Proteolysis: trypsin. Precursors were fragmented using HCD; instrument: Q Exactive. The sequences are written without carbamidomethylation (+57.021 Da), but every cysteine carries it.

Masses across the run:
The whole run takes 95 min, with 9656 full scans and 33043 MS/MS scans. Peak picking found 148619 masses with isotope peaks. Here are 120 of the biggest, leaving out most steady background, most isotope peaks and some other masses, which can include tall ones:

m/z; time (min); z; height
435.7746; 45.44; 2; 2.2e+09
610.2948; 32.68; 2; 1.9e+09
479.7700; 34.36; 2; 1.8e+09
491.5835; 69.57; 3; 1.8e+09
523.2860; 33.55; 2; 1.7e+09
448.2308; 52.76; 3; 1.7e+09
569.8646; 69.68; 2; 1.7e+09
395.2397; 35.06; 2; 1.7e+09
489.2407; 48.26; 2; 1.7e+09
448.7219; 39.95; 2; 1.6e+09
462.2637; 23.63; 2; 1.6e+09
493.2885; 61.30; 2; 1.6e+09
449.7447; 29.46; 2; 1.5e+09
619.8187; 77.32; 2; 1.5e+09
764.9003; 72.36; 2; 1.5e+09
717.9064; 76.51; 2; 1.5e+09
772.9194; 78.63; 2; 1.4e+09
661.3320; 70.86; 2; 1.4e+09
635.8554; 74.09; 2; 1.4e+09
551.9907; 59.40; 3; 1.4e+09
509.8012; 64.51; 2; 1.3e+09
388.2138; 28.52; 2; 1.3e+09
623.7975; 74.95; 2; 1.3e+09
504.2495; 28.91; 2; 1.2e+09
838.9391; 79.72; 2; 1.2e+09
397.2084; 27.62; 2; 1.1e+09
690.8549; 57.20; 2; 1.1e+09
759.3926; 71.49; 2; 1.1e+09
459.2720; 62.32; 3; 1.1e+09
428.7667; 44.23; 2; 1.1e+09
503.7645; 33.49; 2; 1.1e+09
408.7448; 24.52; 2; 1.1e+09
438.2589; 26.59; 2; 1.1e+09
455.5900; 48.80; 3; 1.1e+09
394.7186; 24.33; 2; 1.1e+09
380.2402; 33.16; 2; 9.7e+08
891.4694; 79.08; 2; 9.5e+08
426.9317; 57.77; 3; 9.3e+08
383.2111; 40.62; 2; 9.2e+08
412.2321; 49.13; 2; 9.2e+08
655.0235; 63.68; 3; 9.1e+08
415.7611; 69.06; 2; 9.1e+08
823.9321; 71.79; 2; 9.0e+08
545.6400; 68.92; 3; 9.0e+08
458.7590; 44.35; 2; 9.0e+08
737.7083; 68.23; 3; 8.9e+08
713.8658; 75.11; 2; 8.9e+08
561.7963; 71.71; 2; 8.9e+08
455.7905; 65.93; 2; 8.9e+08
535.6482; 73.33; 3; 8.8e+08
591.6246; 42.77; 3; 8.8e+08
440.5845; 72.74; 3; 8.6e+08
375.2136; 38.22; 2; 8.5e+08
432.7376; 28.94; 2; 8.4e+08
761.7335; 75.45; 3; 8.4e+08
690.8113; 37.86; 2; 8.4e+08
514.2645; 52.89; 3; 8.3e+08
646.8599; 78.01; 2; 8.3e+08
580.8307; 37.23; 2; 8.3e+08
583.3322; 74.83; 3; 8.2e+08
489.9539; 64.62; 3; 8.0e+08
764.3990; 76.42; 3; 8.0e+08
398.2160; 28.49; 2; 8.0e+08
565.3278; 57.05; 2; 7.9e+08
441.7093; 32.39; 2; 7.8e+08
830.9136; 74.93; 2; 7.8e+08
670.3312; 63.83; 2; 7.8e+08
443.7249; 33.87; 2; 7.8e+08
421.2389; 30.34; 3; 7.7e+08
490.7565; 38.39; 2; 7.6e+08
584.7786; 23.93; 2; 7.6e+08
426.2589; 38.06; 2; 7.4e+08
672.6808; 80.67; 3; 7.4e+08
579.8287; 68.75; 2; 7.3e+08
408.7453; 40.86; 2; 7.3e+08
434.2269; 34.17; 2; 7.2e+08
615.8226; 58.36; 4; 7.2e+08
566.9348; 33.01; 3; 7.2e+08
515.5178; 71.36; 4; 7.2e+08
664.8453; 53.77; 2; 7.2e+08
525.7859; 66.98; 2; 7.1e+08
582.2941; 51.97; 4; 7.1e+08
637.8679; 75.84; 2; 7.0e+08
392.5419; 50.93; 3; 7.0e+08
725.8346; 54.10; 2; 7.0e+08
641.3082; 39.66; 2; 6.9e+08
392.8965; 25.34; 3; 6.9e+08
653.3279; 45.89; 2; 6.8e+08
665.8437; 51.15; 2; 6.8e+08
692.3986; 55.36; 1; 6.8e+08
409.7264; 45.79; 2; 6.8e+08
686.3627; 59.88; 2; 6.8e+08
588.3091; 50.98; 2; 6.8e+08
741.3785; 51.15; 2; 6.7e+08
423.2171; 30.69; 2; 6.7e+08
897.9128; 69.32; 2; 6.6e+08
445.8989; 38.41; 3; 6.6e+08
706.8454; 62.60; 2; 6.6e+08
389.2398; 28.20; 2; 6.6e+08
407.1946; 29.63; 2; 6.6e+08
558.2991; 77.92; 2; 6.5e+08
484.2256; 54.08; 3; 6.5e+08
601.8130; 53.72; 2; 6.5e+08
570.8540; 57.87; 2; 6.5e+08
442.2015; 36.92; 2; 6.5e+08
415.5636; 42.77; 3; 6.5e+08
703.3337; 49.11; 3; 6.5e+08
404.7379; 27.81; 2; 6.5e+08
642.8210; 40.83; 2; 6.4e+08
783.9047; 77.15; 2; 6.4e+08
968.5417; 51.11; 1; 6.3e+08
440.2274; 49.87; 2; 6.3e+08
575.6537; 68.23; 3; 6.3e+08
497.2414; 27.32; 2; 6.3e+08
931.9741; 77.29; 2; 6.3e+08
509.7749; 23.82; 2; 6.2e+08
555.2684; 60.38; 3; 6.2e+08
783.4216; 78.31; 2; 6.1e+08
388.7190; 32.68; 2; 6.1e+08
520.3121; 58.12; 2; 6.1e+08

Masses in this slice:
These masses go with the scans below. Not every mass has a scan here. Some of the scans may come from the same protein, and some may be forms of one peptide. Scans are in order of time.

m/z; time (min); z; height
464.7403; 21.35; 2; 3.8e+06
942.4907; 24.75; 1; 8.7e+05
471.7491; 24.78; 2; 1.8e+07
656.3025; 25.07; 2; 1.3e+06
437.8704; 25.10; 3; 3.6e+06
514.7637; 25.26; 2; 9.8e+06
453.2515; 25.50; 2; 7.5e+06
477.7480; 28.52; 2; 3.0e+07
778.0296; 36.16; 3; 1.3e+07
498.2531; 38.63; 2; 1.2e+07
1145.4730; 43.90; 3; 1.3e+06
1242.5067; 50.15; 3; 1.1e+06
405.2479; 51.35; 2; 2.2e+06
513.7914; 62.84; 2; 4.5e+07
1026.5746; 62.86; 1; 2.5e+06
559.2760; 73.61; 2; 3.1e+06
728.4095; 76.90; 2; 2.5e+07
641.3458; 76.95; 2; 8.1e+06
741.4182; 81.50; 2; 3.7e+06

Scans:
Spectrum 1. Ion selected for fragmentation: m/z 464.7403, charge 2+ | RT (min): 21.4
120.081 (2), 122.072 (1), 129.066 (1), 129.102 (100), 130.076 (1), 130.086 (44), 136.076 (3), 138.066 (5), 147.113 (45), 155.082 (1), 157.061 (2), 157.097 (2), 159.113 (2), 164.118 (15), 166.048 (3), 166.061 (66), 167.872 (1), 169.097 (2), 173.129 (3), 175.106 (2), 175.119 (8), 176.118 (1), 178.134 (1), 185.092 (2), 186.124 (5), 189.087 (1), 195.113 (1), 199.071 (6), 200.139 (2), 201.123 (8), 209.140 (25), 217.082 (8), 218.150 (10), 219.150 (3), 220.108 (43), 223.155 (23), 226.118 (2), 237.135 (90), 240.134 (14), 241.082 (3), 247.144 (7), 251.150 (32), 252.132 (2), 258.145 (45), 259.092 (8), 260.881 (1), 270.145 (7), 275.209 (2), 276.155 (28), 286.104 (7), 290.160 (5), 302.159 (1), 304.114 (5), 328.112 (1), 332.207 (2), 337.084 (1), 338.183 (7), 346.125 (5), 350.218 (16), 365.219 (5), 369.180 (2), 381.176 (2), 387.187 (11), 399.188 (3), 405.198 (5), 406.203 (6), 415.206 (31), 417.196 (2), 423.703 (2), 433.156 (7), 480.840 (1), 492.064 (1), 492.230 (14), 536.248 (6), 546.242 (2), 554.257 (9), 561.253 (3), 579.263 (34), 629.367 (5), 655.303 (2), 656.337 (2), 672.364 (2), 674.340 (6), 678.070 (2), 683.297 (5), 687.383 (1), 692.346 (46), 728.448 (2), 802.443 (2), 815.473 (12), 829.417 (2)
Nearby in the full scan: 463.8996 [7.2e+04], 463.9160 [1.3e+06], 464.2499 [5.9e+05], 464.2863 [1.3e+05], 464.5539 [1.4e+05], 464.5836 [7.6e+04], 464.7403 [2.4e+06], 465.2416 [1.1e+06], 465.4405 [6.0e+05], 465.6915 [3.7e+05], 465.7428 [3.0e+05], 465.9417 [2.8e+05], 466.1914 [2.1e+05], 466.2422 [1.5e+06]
Plausible peptides:
1) VHLSSEEK (prob. 99%)
Matched peaks: 147.113 = y1 +K, 276.155 = y2 +E, 405.198 = y3 +E, 492.230 = y4 +S, 579.263 = y5 +S, 692.346 = y6 +L, 415.206 = y7^2 +H, 237.135 = b2 +VH, 350.218 = b3 +L, 129.102 = y1-H2O, 130.086 = y1-NH3, 258.145 = y2-H2O, 387.187 = y3-H2O, 561.253 = y5-H2O, 674.340 = y6-H2O, 406.203 = y7-H2O^2, 332.207 = b3-H2O, 209.140 = a2, 173.129 = internal LS-CO, 189.087 = internal SE-CO, 199.071 = internal SE-H2O, 201.123 = internal LS, 217.082 = internal SE, 223.155 = internal HL-CO, 241.082 = internal EE-H2O, 251.150 = internal HL, 259.092 = internal EE, 286.104 = internal SSE-H2O, 304.114 = internal SSE, 328.112 = internal SEE-H2O, 338.183 = internal HLS, 346.125 = internal SEE, 417.196 = internal LSSE, 433.156 = internal SSEE

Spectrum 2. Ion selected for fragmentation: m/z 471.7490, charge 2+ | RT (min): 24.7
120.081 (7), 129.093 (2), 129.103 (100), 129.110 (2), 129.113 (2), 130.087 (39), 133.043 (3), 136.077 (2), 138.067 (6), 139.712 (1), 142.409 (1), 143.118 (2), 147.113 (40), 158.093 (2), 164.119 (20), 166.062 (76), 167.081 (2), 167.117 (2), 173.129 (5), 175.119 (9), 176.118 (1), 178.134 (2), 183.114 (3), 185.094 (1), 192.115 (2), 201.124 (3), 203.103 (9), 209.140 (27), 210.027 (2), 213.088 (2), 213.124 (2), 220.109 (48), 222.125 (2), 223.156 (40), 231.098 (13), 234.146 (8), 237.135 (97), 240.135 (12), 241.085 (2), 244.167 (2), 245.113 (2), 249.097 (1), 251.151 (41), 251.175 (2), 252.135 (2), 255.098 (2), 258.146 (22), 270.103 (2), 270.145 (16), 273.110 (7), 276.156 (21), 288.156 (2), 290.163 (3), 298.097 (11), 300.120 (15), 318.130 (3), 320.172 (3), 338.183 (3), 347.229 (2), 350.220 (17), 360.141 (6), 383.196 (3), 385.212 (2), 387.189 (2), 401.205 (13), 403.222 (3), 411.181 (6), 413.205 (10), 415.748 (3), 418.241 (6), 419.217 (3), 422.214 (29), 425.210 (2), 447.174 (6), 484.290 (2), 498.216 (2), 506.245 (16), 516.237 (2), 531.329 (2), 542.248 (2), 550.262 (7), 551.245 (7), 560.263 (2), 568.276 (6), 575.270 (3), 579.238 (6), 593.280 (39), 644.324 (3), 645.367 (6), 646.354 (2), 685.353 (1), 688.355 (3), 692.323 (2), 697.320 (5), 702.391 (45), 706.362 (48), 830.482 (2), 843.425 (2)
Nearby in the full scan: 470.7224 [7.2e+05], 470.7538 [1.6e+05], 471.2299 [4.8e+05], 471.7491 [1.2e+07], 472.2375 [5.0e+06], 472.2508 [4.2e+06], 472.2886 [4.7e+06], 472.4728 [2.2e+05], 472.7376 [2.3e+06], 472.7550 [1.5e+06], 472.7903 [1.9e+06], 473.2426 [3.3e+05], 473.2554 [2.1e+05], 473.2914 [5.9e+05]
Compared with scan 1, the neutral mass is about 14.02 Da heavier. Recurring here: scan 1's b2, b3, y1 and y2. Shifted by that mass, divided by the ion's charge: scan 1's y3 to 419.217, y4 to 506.245, y5 to 593.280, y6 to 706.362, y7^2 to 422.214.
Plausible peptides:
1) VHLSSE(+14.02)EK (prob. 90%)
Matched peaks: 147.113 = y1 +K, 276.156 = y2 +E, 419.217 = y3 +E(+14.02), 506.245 = y4 +S, 593.280 = y5 +S, 706.362 = y6 +L, 843.425 = y7 +H, 422.214 = y7^2, 237.135 = b2 +VH, 350.220 = b3 +L, 129.103 = y1-H2O, 130.087 = y1-NH3, 258.146 = y2-H2O, 401.205 = y3-H2O, 245.113 = y4-NH3^2, 575.270 = y5-H2O, 688.355 = y6-H2O, 413.205 = y7-H2O^2, 209.140 = a2, 270.145 = internal LSS-H2O, 288.156 = internal LSS, 300.120 = internal SSE(+14.02)-H2O, 318.130 = internal SSE(+14.02), 320.172 = internal HLS-H2O, 338.183 = internal HLS, 360.141 = internal SE(+14.02)E, 447.174 = internal SSE(+14.02)E

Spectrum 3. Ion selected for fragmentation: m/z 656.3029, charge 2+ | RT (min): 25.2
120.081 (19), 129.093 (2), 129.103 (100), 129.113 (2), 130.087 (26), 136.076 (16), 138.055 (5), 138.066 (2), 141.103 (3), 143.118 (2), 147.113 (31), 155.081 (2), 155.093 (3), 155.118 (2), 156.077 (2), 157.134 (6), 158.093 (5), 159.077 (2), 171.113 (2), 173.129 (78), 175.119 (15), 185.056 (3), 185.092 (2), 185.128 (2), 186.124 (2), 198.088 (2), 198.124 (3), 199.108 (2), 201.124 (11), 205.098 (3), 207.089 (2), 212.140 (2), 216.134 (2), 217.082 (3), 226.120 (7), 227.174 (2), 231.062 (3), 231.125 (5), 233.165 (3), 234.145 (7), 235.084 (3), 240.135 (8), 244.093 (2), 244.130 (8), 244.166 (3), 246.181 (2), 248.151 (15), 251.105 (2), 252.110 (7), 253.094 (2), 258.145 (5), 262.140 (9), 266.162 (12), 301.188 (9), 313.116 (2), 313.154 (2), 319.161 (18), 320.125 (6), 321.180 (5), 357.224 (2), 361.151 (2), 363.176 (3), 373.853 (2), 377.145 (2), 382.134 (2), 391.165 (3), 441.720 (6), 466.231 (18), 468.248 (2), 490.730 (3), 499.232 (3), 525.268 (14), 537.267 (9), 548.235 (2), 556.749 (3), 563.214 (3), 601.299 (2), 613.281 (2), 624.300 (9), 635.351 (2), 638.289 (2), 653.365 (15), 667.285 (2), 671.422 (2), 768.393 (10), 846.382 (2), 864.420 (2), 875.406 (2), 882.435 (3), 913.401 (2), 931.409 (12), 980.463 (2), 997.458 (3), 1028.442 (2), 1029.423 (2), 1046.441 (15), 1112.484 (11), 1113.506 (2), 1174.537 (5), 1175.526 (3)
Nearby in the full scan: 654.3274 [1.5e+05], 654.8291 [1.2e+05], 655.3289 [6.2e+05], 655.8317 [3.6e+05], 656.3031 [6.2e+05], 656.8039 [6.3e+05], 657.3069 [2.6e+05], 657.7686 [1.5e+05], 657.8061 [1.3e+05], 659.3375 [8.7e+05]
Plausible peptides:
1) HKDGSYSAFGDK (prob. 99%)
Matched peaks: 147.113 = y1 +K, 262.140 = y2 +D, 319.161 = y3 +G, 466.231 = y4 +F, 537.267 = y5 +A, 624.300 = y6 +S, 931.409 = y9 +GSY, 1046.441 = y10 +D, 1174.537 = y11 +K, 266.162 = b2 +HK, 846.382 = b8, 129.103 = y1-H2O, 130.087 = y1-NH3, 244.130 = y2-H2O, 913.401 = y9-H2O, 1028.442 = y10-H2O, 1029.423 = y10-NH3, 248.151 = b2-H2O, 363.176 = b3-H2O, 320.125 = internal FGD, 391.165 = internal AFGD, 120.081 = F immonium, 136.076 = Y immonium

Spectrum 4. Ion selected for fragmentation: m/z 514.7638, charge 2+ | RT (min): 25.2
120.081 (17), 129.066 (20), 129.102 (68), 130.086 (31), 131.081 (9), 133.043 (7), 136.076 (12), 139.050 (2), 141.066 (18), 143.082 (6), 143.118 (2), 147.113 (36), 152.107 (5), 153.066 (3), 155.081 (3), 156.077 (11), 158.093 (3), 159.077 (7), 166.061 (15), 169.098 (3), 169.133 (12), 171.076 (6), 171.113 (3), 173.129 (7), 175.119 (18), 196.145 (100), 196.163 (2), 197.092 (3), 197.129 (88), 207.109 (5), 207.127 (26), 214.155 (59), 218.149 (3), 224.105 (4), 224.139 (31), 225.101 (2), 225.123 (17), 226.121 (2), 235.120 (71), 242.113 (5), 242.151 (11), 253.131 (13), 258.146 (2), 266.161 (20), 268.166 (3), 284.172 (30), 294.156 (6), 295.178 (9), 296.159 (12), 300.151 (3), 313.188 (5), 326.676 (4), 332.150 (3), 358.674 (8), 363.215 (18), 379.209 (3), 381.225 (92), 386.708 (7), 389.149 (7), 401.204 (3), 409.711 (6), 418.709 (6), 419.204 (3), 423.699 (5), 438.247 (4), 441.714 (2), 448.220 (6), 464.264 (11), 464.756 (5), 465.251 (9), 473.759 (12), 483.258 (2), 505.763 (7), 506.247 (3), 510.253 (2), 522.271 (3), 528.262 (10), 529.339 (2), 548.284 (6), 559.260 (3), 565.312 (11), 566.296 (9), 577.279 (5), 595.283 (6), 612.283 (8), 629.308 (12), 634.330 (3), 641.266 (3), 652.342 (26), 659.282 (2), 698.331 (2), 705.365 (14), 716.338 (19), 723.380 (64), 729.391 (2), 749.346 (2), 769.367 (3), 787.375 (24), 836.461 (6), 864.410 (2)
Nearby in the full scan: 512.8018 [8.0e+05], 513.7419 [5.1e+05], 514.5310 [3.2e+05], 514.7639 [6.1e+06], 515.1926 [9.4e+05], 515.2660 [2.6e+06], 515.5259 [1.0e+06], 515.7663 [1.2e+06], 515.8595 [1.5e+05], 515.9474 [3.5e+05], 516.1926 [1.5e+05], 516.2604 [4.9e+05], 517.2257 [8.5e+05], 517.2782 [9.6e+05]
Plausible peptides:
1) QLASTM(+15.99)PHK (prob. 99%)
Matched peaks: 147.113 = y1 +K, 284.172 = y2 +H, 381.225 = y3 +P, 528.262 = y4 +M(+15.99), 629.308 = y5 +T, 716.338 = y6 +S, 358.674 = y6^2, 787.375 = y7 +A, 242.151 = b2 +QL, 313.188 = b3 +A, 441.714 = b8^2, 129.102 = y1-H2O, 130.086 = y1-NH3, 266.161 = y2-H2O, 363.215 = y3-H2O, 464.264 = y4-CH4SO, 510.253 = y4-H2O, 565.312 = y5-CH4SO, 612.283 = y5-NH3, 652.342 = y6-CH4SO, 698.331 = y6-H2O, 326.676 = y6-CH4SO^2, 723.380 = y7-CH4SO, 769.367 = y7-H2O, 836.461 = y8-CH4SO, 224.139 = b2-H2O, 225.123 = b2-NH3, 295.178 = b3-H2O, 296.159 = b3-NH3, 483.258 = b5-H2O, 864.410 = b8-H2O, 214.155 = a2, 505.763 = precursor-H2O^2, 506.247 = precursor-NH3^2

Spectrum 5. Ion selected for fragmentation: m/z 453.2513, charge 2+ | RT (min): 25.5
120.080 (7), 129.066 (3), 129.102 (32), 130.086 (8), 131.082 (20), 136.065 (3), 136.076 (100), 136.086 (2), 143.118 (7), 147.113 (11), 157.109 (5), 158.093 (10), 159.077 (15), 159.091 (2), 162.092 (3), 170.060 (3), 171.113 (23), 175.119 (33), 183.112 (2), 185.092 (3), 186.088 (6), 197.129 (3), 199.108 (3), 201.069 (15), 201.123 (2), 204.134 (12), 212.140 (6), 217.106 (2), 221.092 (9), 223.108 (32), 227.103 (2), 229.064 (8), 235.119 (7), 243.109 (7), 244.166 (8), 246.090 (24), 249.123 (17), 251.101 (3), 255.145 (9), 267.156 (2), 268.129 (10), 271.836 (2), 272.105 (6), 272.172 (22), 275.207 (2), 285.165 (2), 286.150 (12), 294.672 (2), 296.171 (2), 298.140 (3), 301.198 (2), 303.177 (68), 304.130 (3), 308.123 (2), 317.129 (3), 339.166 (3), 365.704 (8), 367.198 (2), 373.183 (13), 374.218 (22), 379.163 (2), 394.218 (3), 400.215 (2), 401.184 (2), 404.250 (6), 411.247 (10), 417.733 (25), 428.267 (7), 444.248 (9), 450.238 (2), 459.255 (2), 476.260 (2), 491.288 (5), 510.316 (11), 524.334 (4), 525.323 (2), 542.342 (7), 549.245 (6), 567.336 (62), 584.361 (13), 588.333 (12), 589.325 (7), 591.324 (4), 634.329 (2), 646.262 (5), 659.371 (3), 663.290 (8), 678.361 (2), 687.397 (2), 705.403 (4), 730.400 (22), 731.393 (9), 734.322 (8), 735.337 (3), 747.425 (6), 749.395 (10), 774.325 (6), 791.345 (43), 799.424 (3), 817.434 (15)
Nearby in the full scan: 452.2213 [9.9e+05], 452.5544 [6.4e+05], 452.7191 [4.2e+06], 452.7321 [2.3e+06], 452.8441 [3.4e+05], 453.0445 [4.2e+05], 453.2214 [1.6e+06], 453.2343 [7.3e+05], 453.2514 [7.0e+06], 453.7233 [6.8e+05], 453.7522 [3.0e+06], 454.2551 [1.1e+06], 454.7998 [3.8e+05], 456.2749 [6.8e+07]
Plausible peptides:
1) REGLFQR (prob. 55%)
Matched peaks: 175.119 = y1 +R, 303.177 = y2 +Q, 450.238 = y3 +F, 749.395 = y6 +EGL, 286.150 = b2 +RE, 731.393 = b6, 157.109 = y1-H2O, 158.093 = y1-NH3, 285.165 = y2-H2O, 444.248 = precursor-H2O^2, 120.080 = F immonium

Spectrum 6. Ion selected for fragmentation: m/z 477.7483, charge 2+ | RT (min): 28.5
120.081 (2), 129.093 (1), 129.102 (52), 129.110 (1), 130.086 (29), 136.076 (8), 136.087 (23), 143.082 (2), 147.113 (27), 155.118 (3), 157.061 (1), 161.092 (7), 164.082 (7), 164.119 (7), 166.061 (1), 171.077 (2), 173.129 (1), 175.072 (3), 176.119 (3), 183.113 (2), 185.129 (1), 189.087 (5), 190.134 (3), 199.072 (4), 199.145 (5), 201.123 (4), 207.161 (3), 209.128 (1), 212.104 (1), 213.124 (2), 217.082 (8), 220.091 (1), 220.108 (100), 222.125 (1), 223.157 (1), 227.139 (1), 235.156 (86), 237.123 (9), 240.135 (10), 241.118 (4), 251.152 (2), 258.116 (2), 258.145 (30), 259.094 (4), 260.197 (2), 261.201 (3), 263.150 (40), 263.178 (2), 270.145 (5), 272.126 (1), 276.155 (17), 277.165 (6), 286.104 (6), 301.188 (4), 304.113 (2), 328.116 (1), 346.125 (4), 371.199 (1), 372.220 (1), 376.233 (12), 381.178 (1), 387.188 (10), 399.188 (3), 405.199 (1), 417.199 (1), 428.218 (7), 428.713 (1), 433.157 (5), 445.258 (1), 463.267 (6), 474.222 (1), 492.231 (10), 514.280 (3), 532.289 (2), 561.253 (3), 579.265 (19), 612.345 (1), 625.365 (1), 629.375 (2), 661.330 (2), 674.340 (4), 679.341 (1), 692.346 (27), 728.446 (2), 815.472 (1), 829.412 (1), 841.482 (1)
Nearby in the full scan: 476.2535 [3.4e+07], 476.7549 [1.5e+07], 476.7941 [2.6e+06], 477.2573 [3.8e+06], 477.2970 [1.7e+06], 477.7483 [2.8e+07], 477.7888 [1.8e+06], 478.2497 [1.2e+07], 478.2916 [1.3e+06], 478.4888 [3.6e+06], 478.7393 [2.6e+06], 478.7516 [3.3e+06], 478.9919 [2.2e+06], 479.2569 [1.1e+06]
Relative to scan 1, this peptide measures about 26.02 Da heavier. The peaks in common include that scan's y1, y2, y3, y4, y5 and y6. Moved by the same mass: scan 1's b2 to 263.150, b3 to 376.233.
Plausible peptides:
1) (+26.02)-VHLSSEEK (prob. 90%)
Matched peaks: 147.113 = y1 +K, 276.155 = y2 +E, 405.199 = y3 +E, 492.231 = y4 +S, 579.265 = y5 +S, 692.346 = y6 +L, 829.412 = y7 +H, 263.150 = b2 +(+26.02)-VH, 376.233 = b3 +L, 463.267 = b4 +S, 679.341 = b6 +SE, 129.102 = y1-H2O, 130.086 = y1-NH3, 258.145 = y2-H2O, 387.188 = y3-H2O, 474.222 = y4-H2O, 561.253 = y5-H2O, 674.340 = y6-H2O, 445.258 = b4-H2O, 532.289 = b5-H2O, 661.330 = b6-H2O, 235.156 = a2, 157.061 = internal SS-H2O, 173.129 = internal LS-CO, 175.072 = internal SS, 183.113 = internal LS-H2O, 189.087 = internal SE-CO, 199.072 = internal SE-H2O, 201.123 = internal LS, 217.082 = internal SE, 223.157 = internal HL-CO, 251.152 = internal HL, 259.094 = internal EE, 286.104 = internal SSE-H2O, 304.113 = internal SSE, 328.116 = internal SEE-H2O, 346.125 = internal SEE, 417.199 = internal LSSE, 433.157 = internal SSEE

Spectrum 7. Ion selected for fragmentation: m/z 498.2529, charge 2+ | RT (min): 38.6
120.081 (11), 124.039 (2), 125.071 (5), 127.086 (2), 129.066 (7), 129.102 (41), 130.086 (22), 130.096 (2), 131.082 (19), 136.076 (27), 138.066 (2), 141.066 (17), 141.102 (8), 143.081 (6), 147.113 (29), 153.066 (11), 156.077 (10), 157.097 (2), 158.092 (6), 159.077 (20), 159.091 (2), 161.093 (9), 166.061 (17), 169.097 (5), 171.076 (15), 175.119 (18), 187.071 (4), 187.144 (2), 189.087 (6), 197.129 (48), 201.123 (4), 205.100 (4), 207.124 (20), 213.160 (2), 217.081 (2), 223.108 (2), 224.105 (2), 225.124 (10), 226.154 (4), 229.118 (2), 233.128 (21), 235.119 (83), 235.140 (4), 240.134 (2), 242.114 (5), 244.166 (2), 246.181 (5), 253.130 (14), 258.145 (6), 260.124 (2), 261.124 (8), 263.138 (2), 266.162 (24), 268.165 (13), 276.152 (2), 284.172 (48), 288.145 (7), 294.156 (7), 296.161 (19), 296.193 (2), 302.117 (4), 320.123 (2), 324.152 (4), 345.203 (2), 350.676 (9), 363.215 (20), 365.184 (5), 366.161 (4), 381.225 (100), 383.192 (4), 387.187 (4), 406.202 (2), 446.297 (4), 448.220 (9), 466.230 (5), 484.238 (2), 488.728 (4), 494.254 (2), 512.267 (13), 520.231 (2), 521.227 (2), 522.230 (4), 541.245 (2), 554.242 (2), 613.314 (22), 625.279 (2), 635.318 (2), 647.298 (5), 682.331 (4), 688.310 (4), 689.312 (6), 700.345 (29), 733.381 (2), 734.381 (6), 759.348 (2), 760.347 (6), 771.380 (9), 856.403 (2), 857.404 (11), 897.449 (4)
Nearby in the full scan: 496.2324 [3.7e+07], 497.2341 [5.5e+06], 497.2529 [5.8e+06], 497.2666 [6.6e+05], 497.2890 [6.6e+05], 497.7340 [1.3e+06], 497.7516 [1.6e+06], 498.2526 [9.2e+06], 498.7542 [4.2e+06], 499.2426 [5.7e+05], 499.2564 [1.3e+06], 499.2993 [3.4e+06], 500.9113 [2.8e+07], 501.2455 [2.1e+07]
Relative to scan 4, this peptide measures about 33.02 Da lighter. The peaks in common include that scan's y1, y2 and y3.
Plausible peptides:
1) (-17.03)-QLASTMPHK (prob. 99%)
Matched peaks: 147.113 = y1 +K, 284.172 = y2 +H, 381.225 = y3 +P, 512.267 = y4 +M, 613.314 = y5 +T, 700.345 = y6 +S, 350.676 = y6^2, 771.380 = y7 +A, 225.124 = b2 +(-17.03)-QL, 296.161 = b3 +A, 383.192 = b4 +S, 484.238 = b5 +T, 129.102 = y1-H2O, 130.086 = y1-NH3, 266.162 = y2-H2O, 363.215 = y3-H2O, 494.254 = y4-H2O, 682.331 = y6-H2O, 365.184 = b4-H2O, 466.230 = b5-H2O, 197.129 = a2, 268.165 = a3, 242.114 = internal AST-H2O, 260.124 = internal AST, 366.161 = internal MPH

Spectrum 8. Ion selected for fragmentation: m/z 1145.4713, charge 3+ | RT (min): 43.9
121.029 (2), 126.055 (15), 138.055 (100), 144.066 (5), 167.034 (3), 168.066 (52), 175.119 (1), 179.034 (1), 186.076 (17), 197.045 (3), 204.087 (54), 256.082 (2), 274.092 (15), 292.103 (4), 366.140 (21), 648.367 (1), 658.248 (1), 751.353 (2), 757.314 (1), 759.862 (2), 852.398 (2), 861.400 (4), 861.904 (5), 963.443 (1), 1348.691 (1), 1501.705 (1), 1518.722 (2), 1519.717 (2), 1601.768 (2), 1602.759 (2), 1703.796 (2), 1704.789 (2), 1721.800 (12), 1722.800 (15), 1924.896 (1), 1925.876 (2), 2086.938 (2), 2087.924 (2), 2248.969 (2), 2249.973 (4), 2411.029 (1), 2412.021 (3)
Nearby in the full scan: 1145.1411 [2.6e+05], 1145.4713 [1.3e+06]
Plausible peptides:
1) EEDFHVN(+1913.68)ATTTVR at M+2 (prob. 90%)
Matched peaks: 175.119 = y1 +R, 648.367 = y6, 658.248 = b5, 757.314 = b6 +V, 138.055 = ox HexNAc fragment, 144.066 = ox HexNAc fragment, 168.066 = ox HexNAc-2H2O, 186.076 = ox HexNAc-H2O, 204.087 = ox HexNAc, 274.092 = ox NeuAc-H2O, 292.103 = ox NeuAc, 366.140 = ox HexHexNAc, 759.862 = Y0^2, 861.400 = Y1^2, 1518.722 = Y0, 1721.800 = Y1, 1924.896 = Y2, 2086.938 = Y3, 2248.969 = Y4, 2411.029 = Y5, 861.904 = Y1^2 iso1, 1519.717 = Y0 iso1, 1722.800 = Y1 iso1, 2087.924 = Y3 iso1, 2249.973 = Y4 iso1, 2412.021 = Y5 iso1

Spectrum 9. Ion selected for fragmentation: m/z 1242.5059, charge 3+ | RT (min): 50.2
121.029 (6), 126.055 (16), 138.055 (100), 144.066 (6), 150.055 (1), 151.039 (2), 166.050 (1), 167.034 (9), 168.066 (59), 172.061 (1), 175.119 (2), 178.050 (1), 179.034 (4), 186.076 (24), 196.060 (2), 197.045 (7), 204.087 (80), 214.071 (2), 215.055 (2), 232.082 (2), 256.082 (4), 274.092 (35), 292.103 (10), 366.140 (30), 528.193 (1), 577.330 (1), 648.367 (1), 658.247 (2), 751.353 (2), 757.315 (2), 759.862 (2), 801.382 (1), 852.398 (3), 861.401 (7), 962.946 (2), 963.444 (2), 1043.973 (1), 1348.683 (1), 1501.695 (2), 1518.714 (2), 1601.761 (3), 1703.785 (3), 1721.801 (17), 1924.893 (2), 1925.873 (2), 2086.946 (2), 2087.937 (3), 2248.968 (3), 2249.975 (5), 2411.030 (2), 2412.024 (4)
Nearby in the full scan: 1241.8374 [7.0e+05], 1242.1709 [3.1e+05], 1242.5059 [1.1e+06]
Plausible peptides:
1) EEDFHVN(+2204.77)ATTTVR at M+2 (prob. 90%)
Matched peaks: 175.119 = y1 +R, 577.330 = y5, 648.367 = y6 +A, 658.247 = b5, 757.315 = b6 +V, 138.055 = ox HexNAc fragment, 144.066 = ox HexNAc fragment, 168.066 = ox HexNAc-2H2O, 186.076 = ox HexNAc-H2O, 204.087 = ox HexNAc, 274.092 = ox NeuAc-H2O, 292.103 = ox NeuAc, 366.140 = ox HexHexNAc, 528.193 = ox Hex2HexNAc, 759.862 = Y0^2, 861.401 = Y1^2, 962.946 = Y2^2, 1043.973 = Y3^2, 1518.714 = Y0, 1721.801 = Y1, 1924.893 = Y2, 2086.946 = Y3, 2248.968 = Y4, 2411.030 = Y5, 963.444 = Y2^2 iso1, 2087.937 = Y3 iso1, 2249.975 = Y4 iso1, 2412.024 = Y5 iso1

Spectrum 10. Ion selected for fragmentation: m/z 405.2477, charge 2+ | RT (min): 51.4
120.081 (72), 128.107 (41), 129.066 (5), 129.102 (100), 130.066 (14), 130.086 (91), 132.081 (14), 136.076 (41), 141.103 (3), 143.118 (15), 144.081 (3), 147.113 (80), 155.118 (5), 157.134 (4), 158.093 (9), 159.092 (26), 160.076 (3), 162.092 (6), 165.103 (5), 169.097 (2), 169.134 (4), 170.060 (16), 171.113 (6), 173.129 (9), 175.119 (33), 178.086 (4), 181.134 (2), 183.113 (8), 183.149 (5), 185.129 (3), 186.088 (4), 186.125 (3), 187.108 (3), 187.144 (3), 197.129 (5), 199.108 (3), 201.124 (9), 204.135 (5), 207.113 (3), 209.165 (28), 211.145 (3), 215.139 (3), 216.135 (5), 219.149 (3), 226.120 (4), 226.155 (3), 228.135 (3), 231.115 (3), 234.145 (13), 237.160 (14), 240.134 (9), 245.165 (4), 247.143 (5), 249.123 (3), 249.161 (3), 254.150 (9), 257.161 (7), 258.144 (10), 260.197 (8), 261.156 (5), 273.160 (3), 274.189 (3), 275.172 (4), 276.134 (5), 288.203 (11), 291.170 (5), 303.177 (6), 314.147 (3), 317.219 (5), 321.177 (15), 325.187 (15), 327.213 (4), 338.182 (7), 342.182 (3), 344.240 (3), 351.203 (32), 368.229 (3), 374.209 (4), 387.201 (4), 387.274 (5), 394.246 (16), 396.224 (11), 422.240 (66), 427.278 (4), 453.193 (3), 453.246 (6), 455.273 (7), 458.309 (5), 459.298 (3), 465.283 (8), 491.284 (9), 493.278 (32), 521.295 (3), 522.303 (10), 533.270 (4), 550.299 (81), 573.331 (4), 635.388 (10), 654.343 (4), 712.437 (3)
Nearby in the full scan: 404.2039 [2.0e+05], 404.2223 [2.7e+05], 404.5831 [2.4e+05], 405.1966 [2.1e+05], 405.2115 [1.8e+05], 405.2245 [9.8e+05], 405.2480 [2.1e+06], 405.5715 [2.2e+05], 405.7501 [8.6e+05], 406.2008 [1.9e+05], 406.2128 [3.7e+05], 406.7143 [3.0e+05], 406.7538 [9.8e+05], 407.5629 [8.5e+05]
Plausible peptides: unassigned

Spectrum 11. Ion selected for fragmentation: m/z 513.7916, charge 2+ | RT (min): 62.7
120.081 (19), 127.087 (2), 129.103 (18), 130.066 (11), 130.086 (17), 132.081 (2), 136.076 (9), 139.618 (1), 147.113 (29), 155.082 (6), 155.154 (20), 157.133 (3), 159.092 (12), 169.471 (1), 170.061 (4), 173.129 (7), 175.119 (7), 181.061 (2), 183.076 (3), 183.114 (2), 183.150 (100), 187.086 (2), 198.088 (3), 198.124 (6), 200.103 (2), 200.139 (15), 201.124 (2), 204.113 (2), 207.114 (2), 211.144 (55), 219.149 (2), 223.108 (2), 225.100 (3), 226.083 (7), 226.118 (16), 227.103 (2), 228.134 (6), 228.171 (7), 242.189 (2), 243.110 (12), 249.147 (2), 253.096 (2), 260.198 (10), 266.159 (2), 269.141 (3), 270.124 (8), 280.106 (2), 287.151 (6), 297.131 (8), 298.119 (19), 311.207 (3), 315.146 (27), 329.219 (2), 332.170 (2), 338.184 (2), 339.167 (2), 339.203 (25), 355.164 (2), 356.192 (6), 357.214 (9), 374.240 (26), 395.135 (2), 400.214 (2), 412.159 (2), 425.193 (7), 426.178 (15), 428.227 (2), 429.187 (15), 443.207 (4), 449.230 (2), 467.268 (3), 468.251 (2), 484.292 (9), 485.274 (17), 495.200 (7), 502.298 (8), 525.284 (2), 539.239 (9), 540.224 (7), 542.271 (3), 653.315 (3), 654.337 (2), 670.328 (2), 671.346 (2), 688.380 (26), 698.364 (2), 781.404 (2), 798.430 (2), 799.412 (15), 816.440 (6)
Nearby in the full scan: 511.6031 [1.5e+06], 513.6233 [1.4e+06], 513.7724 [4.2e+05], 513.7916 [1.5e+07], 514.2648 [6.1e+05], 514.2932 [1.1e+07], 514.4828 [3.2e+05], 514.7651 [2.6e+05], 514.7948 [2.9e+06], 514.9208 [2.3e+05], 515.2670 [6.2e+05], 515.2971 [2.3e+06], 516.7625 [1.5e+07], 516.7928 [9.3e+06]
Plausible peptides:
1) (+26.02)-IAQWQNIK (prob. 90%)
Matched peaks: 147.113 = y1 +K, 260.198 = y2 +I, 374.240 = y3 +N, 502.298 = y4 +Q, 688.380 = y5 +W, 816.440 = y6 +Q, 211.144 = b2 +(+26.02)-IA, 339.203 = b3 +Q, 525.284 = b4 +W, 129.103 = y1-H2O, 130.086 = y1-NH3, 242.189 = y2-H2O, 357.214 = y3-NH3, 484.292 = y4-H2O, 485.274 = y4-NH3, 799.412 = y6-NH3, 400.214 = y6-NH3^2, 183.150 = a2, 311.207 = a3, 200.103 = internal AQ, 200.139 = internal NI-CO, 228.134 = internal NI, 243.110 = internal QN, 287.151 = internal QW-CO, 315.146 = internal QW, 356.192 = internal QNI, 429.187 = internal WQN, 443.207 = internal QWQ, 542.271 = internal WQNI, 159.092 = W immonium

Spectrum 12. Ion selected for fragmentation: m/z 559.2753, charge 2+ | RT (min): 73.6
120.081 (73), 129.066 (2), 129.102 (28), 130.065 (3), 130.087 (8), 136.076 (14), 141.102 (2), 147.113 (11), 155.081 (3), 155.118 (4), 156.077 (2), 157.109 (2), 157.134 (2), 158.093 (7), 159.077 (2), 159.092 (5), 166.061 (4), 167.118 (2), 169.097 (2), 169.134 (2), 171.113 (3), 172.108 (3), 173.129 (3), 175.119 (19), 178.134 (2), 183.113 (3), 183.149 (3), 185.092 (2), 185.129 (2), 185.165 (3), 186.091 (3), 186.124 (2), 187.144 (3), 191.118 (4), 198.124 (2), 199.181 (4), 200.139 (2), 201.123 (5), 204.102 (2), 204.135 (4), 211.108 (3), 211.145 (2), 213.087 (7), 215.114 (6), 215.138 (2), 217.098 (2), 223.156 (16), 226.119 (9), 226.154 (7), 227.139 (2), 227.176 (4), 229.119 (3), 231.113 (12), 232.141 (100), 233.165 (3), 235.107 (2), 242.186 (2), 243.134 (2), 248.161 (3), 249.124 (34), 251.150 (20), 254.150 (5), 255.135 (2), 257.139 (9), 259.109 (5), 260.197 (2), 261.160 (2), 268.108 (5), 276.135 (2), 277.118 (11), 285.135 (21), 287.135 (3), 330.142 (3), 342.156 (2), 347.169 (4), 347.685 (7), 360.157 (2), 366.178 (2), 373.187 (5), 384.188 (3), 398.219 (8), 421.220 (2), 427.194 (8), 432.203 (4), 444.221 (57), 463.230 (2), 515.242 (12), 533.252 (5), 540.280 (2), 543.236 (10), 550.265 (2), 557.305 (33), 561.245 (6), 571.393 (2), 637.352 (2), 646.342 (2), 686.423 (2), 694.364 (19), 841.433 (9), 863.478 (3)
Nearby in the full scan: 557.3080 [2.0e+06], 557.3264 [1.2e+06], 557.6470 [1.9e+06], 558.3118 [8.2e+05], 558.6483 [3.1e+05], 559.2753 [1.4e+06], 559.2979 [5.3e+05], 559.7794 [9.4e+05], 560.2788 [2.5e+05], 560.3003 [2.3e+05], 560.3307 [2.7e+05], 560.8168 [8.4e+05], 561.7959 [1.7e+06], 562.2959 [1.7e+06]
Plausible peptides:
1) EFFHLPDGR (prob. 99%)
Matched peaks: 175.119 = y1 +R, 232.141 = y2 +G, 347.169 = y3 +D, 444.221 = y4 +P, 557.305 = y5 +L, 694.364 = y6 +H, 347.685 = y6^2, 841.433 = y7 +F, 421.220 = y7^2, 277.118 = b2 +EF, 561.245 = b4 +FH, 157.109 = y1-H2O, 158.093 = y1-NH3, 215.114 = y2-NH3, 330.142 = y3-NH3, 427.194 = y4-NH3, 540.280 = y5-NH3, 259.109 = b2-H2O, 543.236 = b4-H2O, 249.124 = a2, 533.252 = a4, 550.265 = precursor-H2O^2, 183.149 = internal LP-CO, 185.092 = internal PD-CO, 211.145 = internal LP, 213.087 = internal PD, 223.156 = internal HL-CO, 251.150 = internal HL, 257.139 = internal FH-CO, 285.135 = internal FH, 398.219 = internal FHL, 432.203 = internal FFH, 463.230 = internal HLPD, 120.081 = F immonium

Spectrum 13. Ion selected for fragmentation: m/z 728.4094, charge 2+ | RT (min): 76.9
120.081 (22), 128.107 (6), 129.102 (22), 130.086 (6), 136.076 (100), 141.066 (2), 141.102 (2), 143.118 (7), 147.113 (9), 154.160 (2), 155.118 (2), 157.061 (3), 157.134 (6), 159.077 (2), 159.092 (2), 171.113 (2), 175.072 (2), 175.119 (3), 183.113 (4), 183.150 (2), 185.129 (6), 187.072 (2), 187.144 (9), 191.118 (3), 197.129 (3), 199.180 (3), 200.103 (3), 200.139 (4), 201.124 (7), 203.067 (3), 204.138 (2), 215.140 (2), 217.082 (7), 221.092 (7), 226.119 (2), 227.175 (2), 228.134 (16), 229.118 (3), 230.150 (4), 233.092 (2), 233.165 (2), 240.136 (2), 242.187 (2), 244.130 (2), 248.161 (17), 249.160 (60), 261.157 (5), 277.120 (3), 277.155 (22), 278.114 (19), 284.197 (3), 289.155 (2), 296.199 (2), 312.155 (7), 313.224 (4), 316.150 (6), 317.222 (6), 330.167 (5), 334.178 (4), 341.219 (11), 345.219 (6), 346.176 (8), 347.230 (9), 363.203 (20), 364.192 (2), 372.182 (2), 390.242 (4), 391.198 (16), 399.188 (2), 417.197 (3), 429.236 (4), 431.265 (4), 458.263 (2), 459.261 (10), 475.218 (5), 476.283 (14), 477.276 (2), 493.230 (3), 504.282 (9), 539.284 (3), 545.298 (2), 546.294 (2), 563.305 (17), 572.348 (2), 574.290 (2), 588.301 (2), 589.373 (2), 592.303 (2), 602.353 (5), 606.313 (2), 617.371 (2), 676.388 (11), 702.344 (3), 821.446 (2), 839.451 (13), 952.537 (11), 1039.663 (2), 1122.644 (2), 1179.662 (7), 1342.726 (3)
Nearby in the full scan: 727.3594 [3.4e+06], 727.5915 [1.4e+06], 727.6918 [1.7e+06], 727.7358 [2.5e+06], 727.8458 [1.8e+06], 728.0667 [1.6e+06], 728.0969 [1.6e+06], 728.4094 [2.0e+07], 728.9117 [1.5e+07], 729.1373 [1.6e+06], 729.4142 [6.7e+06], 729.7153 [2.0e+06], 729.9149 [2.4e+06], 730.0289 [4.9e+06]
Plausible peptides:
1) IYGGILYLSEVTK (prob. 99%)
Matched peaks: 147.113 = y1 +K, 248.161 = y2 +T, 347.230 = y3 +V, 563.305 = y5 +SE, 676.388 = y6 +L, 839.451 = y7 +Y, 952.537 = y8 +L, 1122.644 = y10 +GI, 1179.662 = y11 +G, 1342.726 = y12 +Y, 277.155 = b2 +IY, 334.178 = b3 +G, 391.198 = b4 +G, 504.282 = b5 +I, 617.371 = b6 +L, 129.102 = y1-H2O, 130.086 = y1-NH3, 230.150 = y2-H2O, 458.263 = y4-H2O, 545.298 = y5-H2O, 821.446 = y7-H2O, 249.160 = a2, 363.203 = a4, 589.373 = a6, 143.118 = internal GI-CO, 171.113 = internal GI, 183.113 = internal LS-H2O, 199.180 = internal IL-CO, 201.124 = internal LS, 217.082 = internal SE, 221.092 = internal YG, 227.175 = internal IL, 228.134 = internal GGI, 229.118 = internal EV, 278.114 = internal YGG, 284.197 = internal GIL, 312.155 = internal LSE-H2O, 316.150 = internal SEV, 330.167 = internal LSE, 341.219 = internal GGIL, 390.242 = internal ILY, 417.197 = internal SEVT, 429.236 = internal LSEV, 493.230 = internal YLSE, 136.076 = Y immonium

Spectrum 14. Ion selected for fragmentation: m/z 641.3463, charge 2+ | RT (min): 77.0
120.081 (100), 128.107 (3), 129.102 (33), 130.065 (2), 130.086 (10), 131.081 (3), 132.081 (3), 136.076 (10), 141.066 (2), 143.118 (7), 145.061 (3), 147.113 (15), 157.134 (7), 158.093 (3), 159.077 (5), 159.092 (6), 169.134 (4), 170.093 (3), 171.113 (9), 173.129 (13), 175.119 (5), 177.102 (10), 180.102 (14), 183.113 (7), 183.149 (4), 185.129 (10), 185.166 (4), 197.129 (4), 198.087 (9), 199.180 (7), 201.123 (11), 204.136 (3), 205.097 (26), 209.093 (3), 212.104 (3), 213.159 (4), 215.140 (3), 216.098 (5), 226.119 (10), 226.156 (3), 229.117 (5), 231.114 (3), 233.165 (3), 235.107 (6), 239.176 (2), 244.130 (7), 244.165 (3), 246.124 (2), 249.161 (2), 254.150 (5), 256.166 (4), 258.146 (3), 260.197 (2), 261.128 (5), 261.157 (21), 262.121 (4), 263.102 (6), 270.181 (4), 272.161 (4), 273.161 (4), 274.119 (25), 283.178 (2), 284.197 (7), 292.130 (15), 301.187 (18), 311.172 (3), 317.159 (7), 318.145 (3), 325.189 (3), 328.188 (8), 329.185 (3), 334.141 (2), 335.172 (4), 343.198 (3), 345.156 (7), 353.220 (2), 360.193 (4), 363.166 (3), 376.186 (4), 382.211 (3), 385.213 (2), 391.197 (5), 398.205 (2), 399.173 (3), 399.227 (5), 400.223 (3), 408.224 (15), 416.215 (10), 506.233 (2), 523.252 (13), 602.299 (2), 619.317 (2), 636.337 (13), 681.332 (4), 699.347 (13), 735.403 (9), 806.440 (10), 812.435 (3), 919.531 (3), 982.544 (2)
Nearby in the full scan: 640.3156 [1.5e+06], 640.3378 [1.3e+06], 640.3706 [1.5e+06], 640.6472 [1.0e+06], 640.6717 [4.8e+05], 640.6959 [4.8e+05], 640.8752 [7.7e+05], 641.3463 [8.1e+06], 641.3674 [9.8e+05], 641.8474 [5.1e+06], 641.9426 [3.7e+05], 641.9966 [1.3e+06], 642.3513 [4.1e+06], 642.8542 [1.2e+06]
Plausible peptides:
1) FGSALAVLDFNK (prob. 99%)
Matched peaks: 147.113 = y1 +K, 261.157 = y2 +N, 408.224 = y3 +F, 523.252 = y4 +D, 636.337 = y5 +L, 735.403 = y6 +V, 806.440 = y7 +A, 919.531 = y8 +L, 205.097 = b2 +FG, 292.130 = b3 +S, 363.166 = b4 +A, 129.102 = y1-H2O, 130.086 = y1-NH3, 244.130 = y2-NH3, 391.197 = y3-NH3, 619.317 = y5-NH3, 274.119 = b3-H2O, 345.156 = b4-H2O, 177.102 = a2, 335.172 = a4, 131.081 = internal SA-CO, 141.066 = internal SA-H2O, 143.118 = internal AV-CO, 145.061 = internal GS, 157.134 = internal AL-CO, 159.077 = internal SA, 171.113 = internal AV, 185.129 = internal AL, 185.166 = internal VL-CO, 198.087 = internal GSA-H2O, 201.123 = internal LD-CO, 213.159 = internal VL, 216.098 = internal GSA, 229.117 = internal LD, 235.107 = internal DF-CO, 254.150 = internal SAL-H2O, 256.166 = internal ALA, 262.121 = internal FN, 263.102 = internal DF, 272.161 = internal SAL, 284.197 = internal LAV, 328.188 = internal VLD, 329.185 = internal GSAL, 343.198 = internal SALA, 376.186 = internal LDF, 399.227 = internal AVLD, 120.081 = F immonium

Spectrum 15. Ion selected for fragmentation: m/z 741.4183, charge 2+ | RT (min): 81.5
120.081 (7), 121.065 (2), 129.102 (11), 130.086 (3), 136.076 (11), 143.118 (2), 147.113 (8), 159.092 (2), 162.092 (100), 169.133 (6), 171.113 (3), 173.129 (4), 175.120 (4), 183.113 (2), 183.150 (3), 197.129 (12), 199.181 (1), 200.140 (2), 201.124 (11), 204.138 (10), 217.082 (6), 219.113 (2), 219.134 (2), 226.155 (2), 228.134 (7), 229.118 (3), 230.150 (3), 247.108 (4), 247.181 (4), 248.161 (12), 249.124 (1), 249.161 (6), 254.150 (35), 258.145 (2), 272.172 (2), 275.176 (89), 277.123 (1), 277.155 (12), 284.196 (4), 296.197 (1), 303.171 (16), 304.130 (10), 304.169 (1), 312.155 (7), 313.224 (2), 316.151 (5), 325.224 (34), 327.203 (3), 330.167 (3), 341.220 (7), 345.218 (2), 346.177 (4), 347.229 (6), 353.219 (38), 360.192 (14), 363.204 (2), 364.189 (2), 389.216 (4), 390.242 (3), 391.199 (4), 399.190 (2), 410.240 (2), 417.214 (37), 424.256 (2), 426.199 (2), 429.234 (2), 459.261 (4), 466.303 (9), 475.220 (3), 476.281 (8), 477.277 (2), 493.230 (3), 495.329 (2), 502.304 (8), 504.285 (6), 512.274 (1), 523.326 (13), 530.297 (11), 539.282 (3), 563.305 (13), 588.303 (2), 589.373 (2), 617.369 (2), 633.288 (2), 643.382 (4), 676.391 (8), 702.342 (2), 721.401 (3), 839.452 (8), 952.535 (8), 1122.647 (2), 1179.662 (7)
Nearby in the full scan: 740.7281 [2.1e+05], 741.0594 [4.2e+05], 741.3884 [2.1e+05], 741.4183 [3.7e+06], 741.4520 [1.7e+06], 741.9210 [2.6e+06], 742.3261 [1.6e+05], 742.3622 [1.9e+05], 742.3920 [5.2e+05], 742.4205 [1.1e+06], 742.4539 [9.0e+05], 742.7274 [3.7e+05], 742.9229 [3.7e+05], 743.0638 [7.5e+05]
Relative to scan 13, the neutral mass is about 26.02 Da heavier. The peaks in common include that scan's y2, y3, y5, y6, y7, y8, y10 and y11. Moved by the same mass: scan 13's b2 to 303.171, b3 to 360.192, b4 to 417.214, b5 to 530.297, b6 to 643.382.
Plausible peptides:
1) (+26.02)-IYGGILYLSEVTK (prob. 90%)
Matched peaks: 147.113 = y1 +K, 248.161 = y2 +T, 347.229 = y3 +V, 563.305 = y5 +SE, 676.391 = y6 +L, 839.452 = y7 +Y, 952.535 = y8 +L, 1122.647 = y10 +GI, 1179.662 = y11 +G, 303.171 = b2 +(+26.02)-IY, 360.192 = b3 +G, 417.214 = b4 +G, 530.297 = b5 +I, 643.382 = b6 +L, 129.102 = y1-H2O, 130.086 = y1-NH3, 230.150 = y2-H2O, 275.176 = a2, 389.216 = a4, 502.304 = a5, 228.134 = internal GGI, 284.196 = internal GIL, 312.155 = internal LSE-H2O, 316.151 = internal SEV, 330.167 = internal LSE, 341.220 = internal GGIL, 346.177 = internal YLS-H2O, 364.189 = internal YLS, 390.242 = internal ILY, 391.199 = internal YGGI, 429.234 = internal LSEV, 493.230 = internal YLSE, 136.076 = Y immonium

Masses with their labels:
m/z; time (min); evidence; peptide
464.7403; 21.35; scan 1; VHLSSEEK
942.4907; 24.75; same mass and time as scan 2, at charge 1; VHLSSE(+14.02)EK
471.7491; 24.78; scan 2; VHLSSE(+14.02)EK
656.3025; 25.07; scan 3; HKDGSYSAFGDK
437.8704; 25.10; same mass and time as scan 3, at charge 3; HKDGSYSAFGDK
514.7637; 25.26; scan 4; QLASTM(+15.99)PHK
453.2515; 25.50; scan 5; REGLFQR (uncertain)
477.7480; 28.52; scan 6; (+26.02)-VHLSSEEK
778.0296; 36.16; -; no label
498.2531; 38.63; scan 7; (-17.03)-QLASTMPHK
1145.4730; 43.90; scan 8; EEDFHVN(+1913.68)ATTTVR at M+2
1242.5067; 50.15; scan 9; EEDFHVN(+2204.77)ATTTVR at M+2
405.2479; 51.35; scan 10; no label
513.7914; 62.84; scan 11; (+26.02)-IAQWQNIK
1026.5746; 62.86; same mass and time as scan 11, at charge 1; (+26.02)-IAQWQNIK
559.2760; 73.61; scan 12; EFFHLPDGR
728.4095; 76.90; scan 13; IYGGILYLSEVTK
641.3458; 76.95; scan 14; FGSALAVLDFNK
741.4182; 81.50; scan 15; (+26.02)-IYGGILYLSEVTK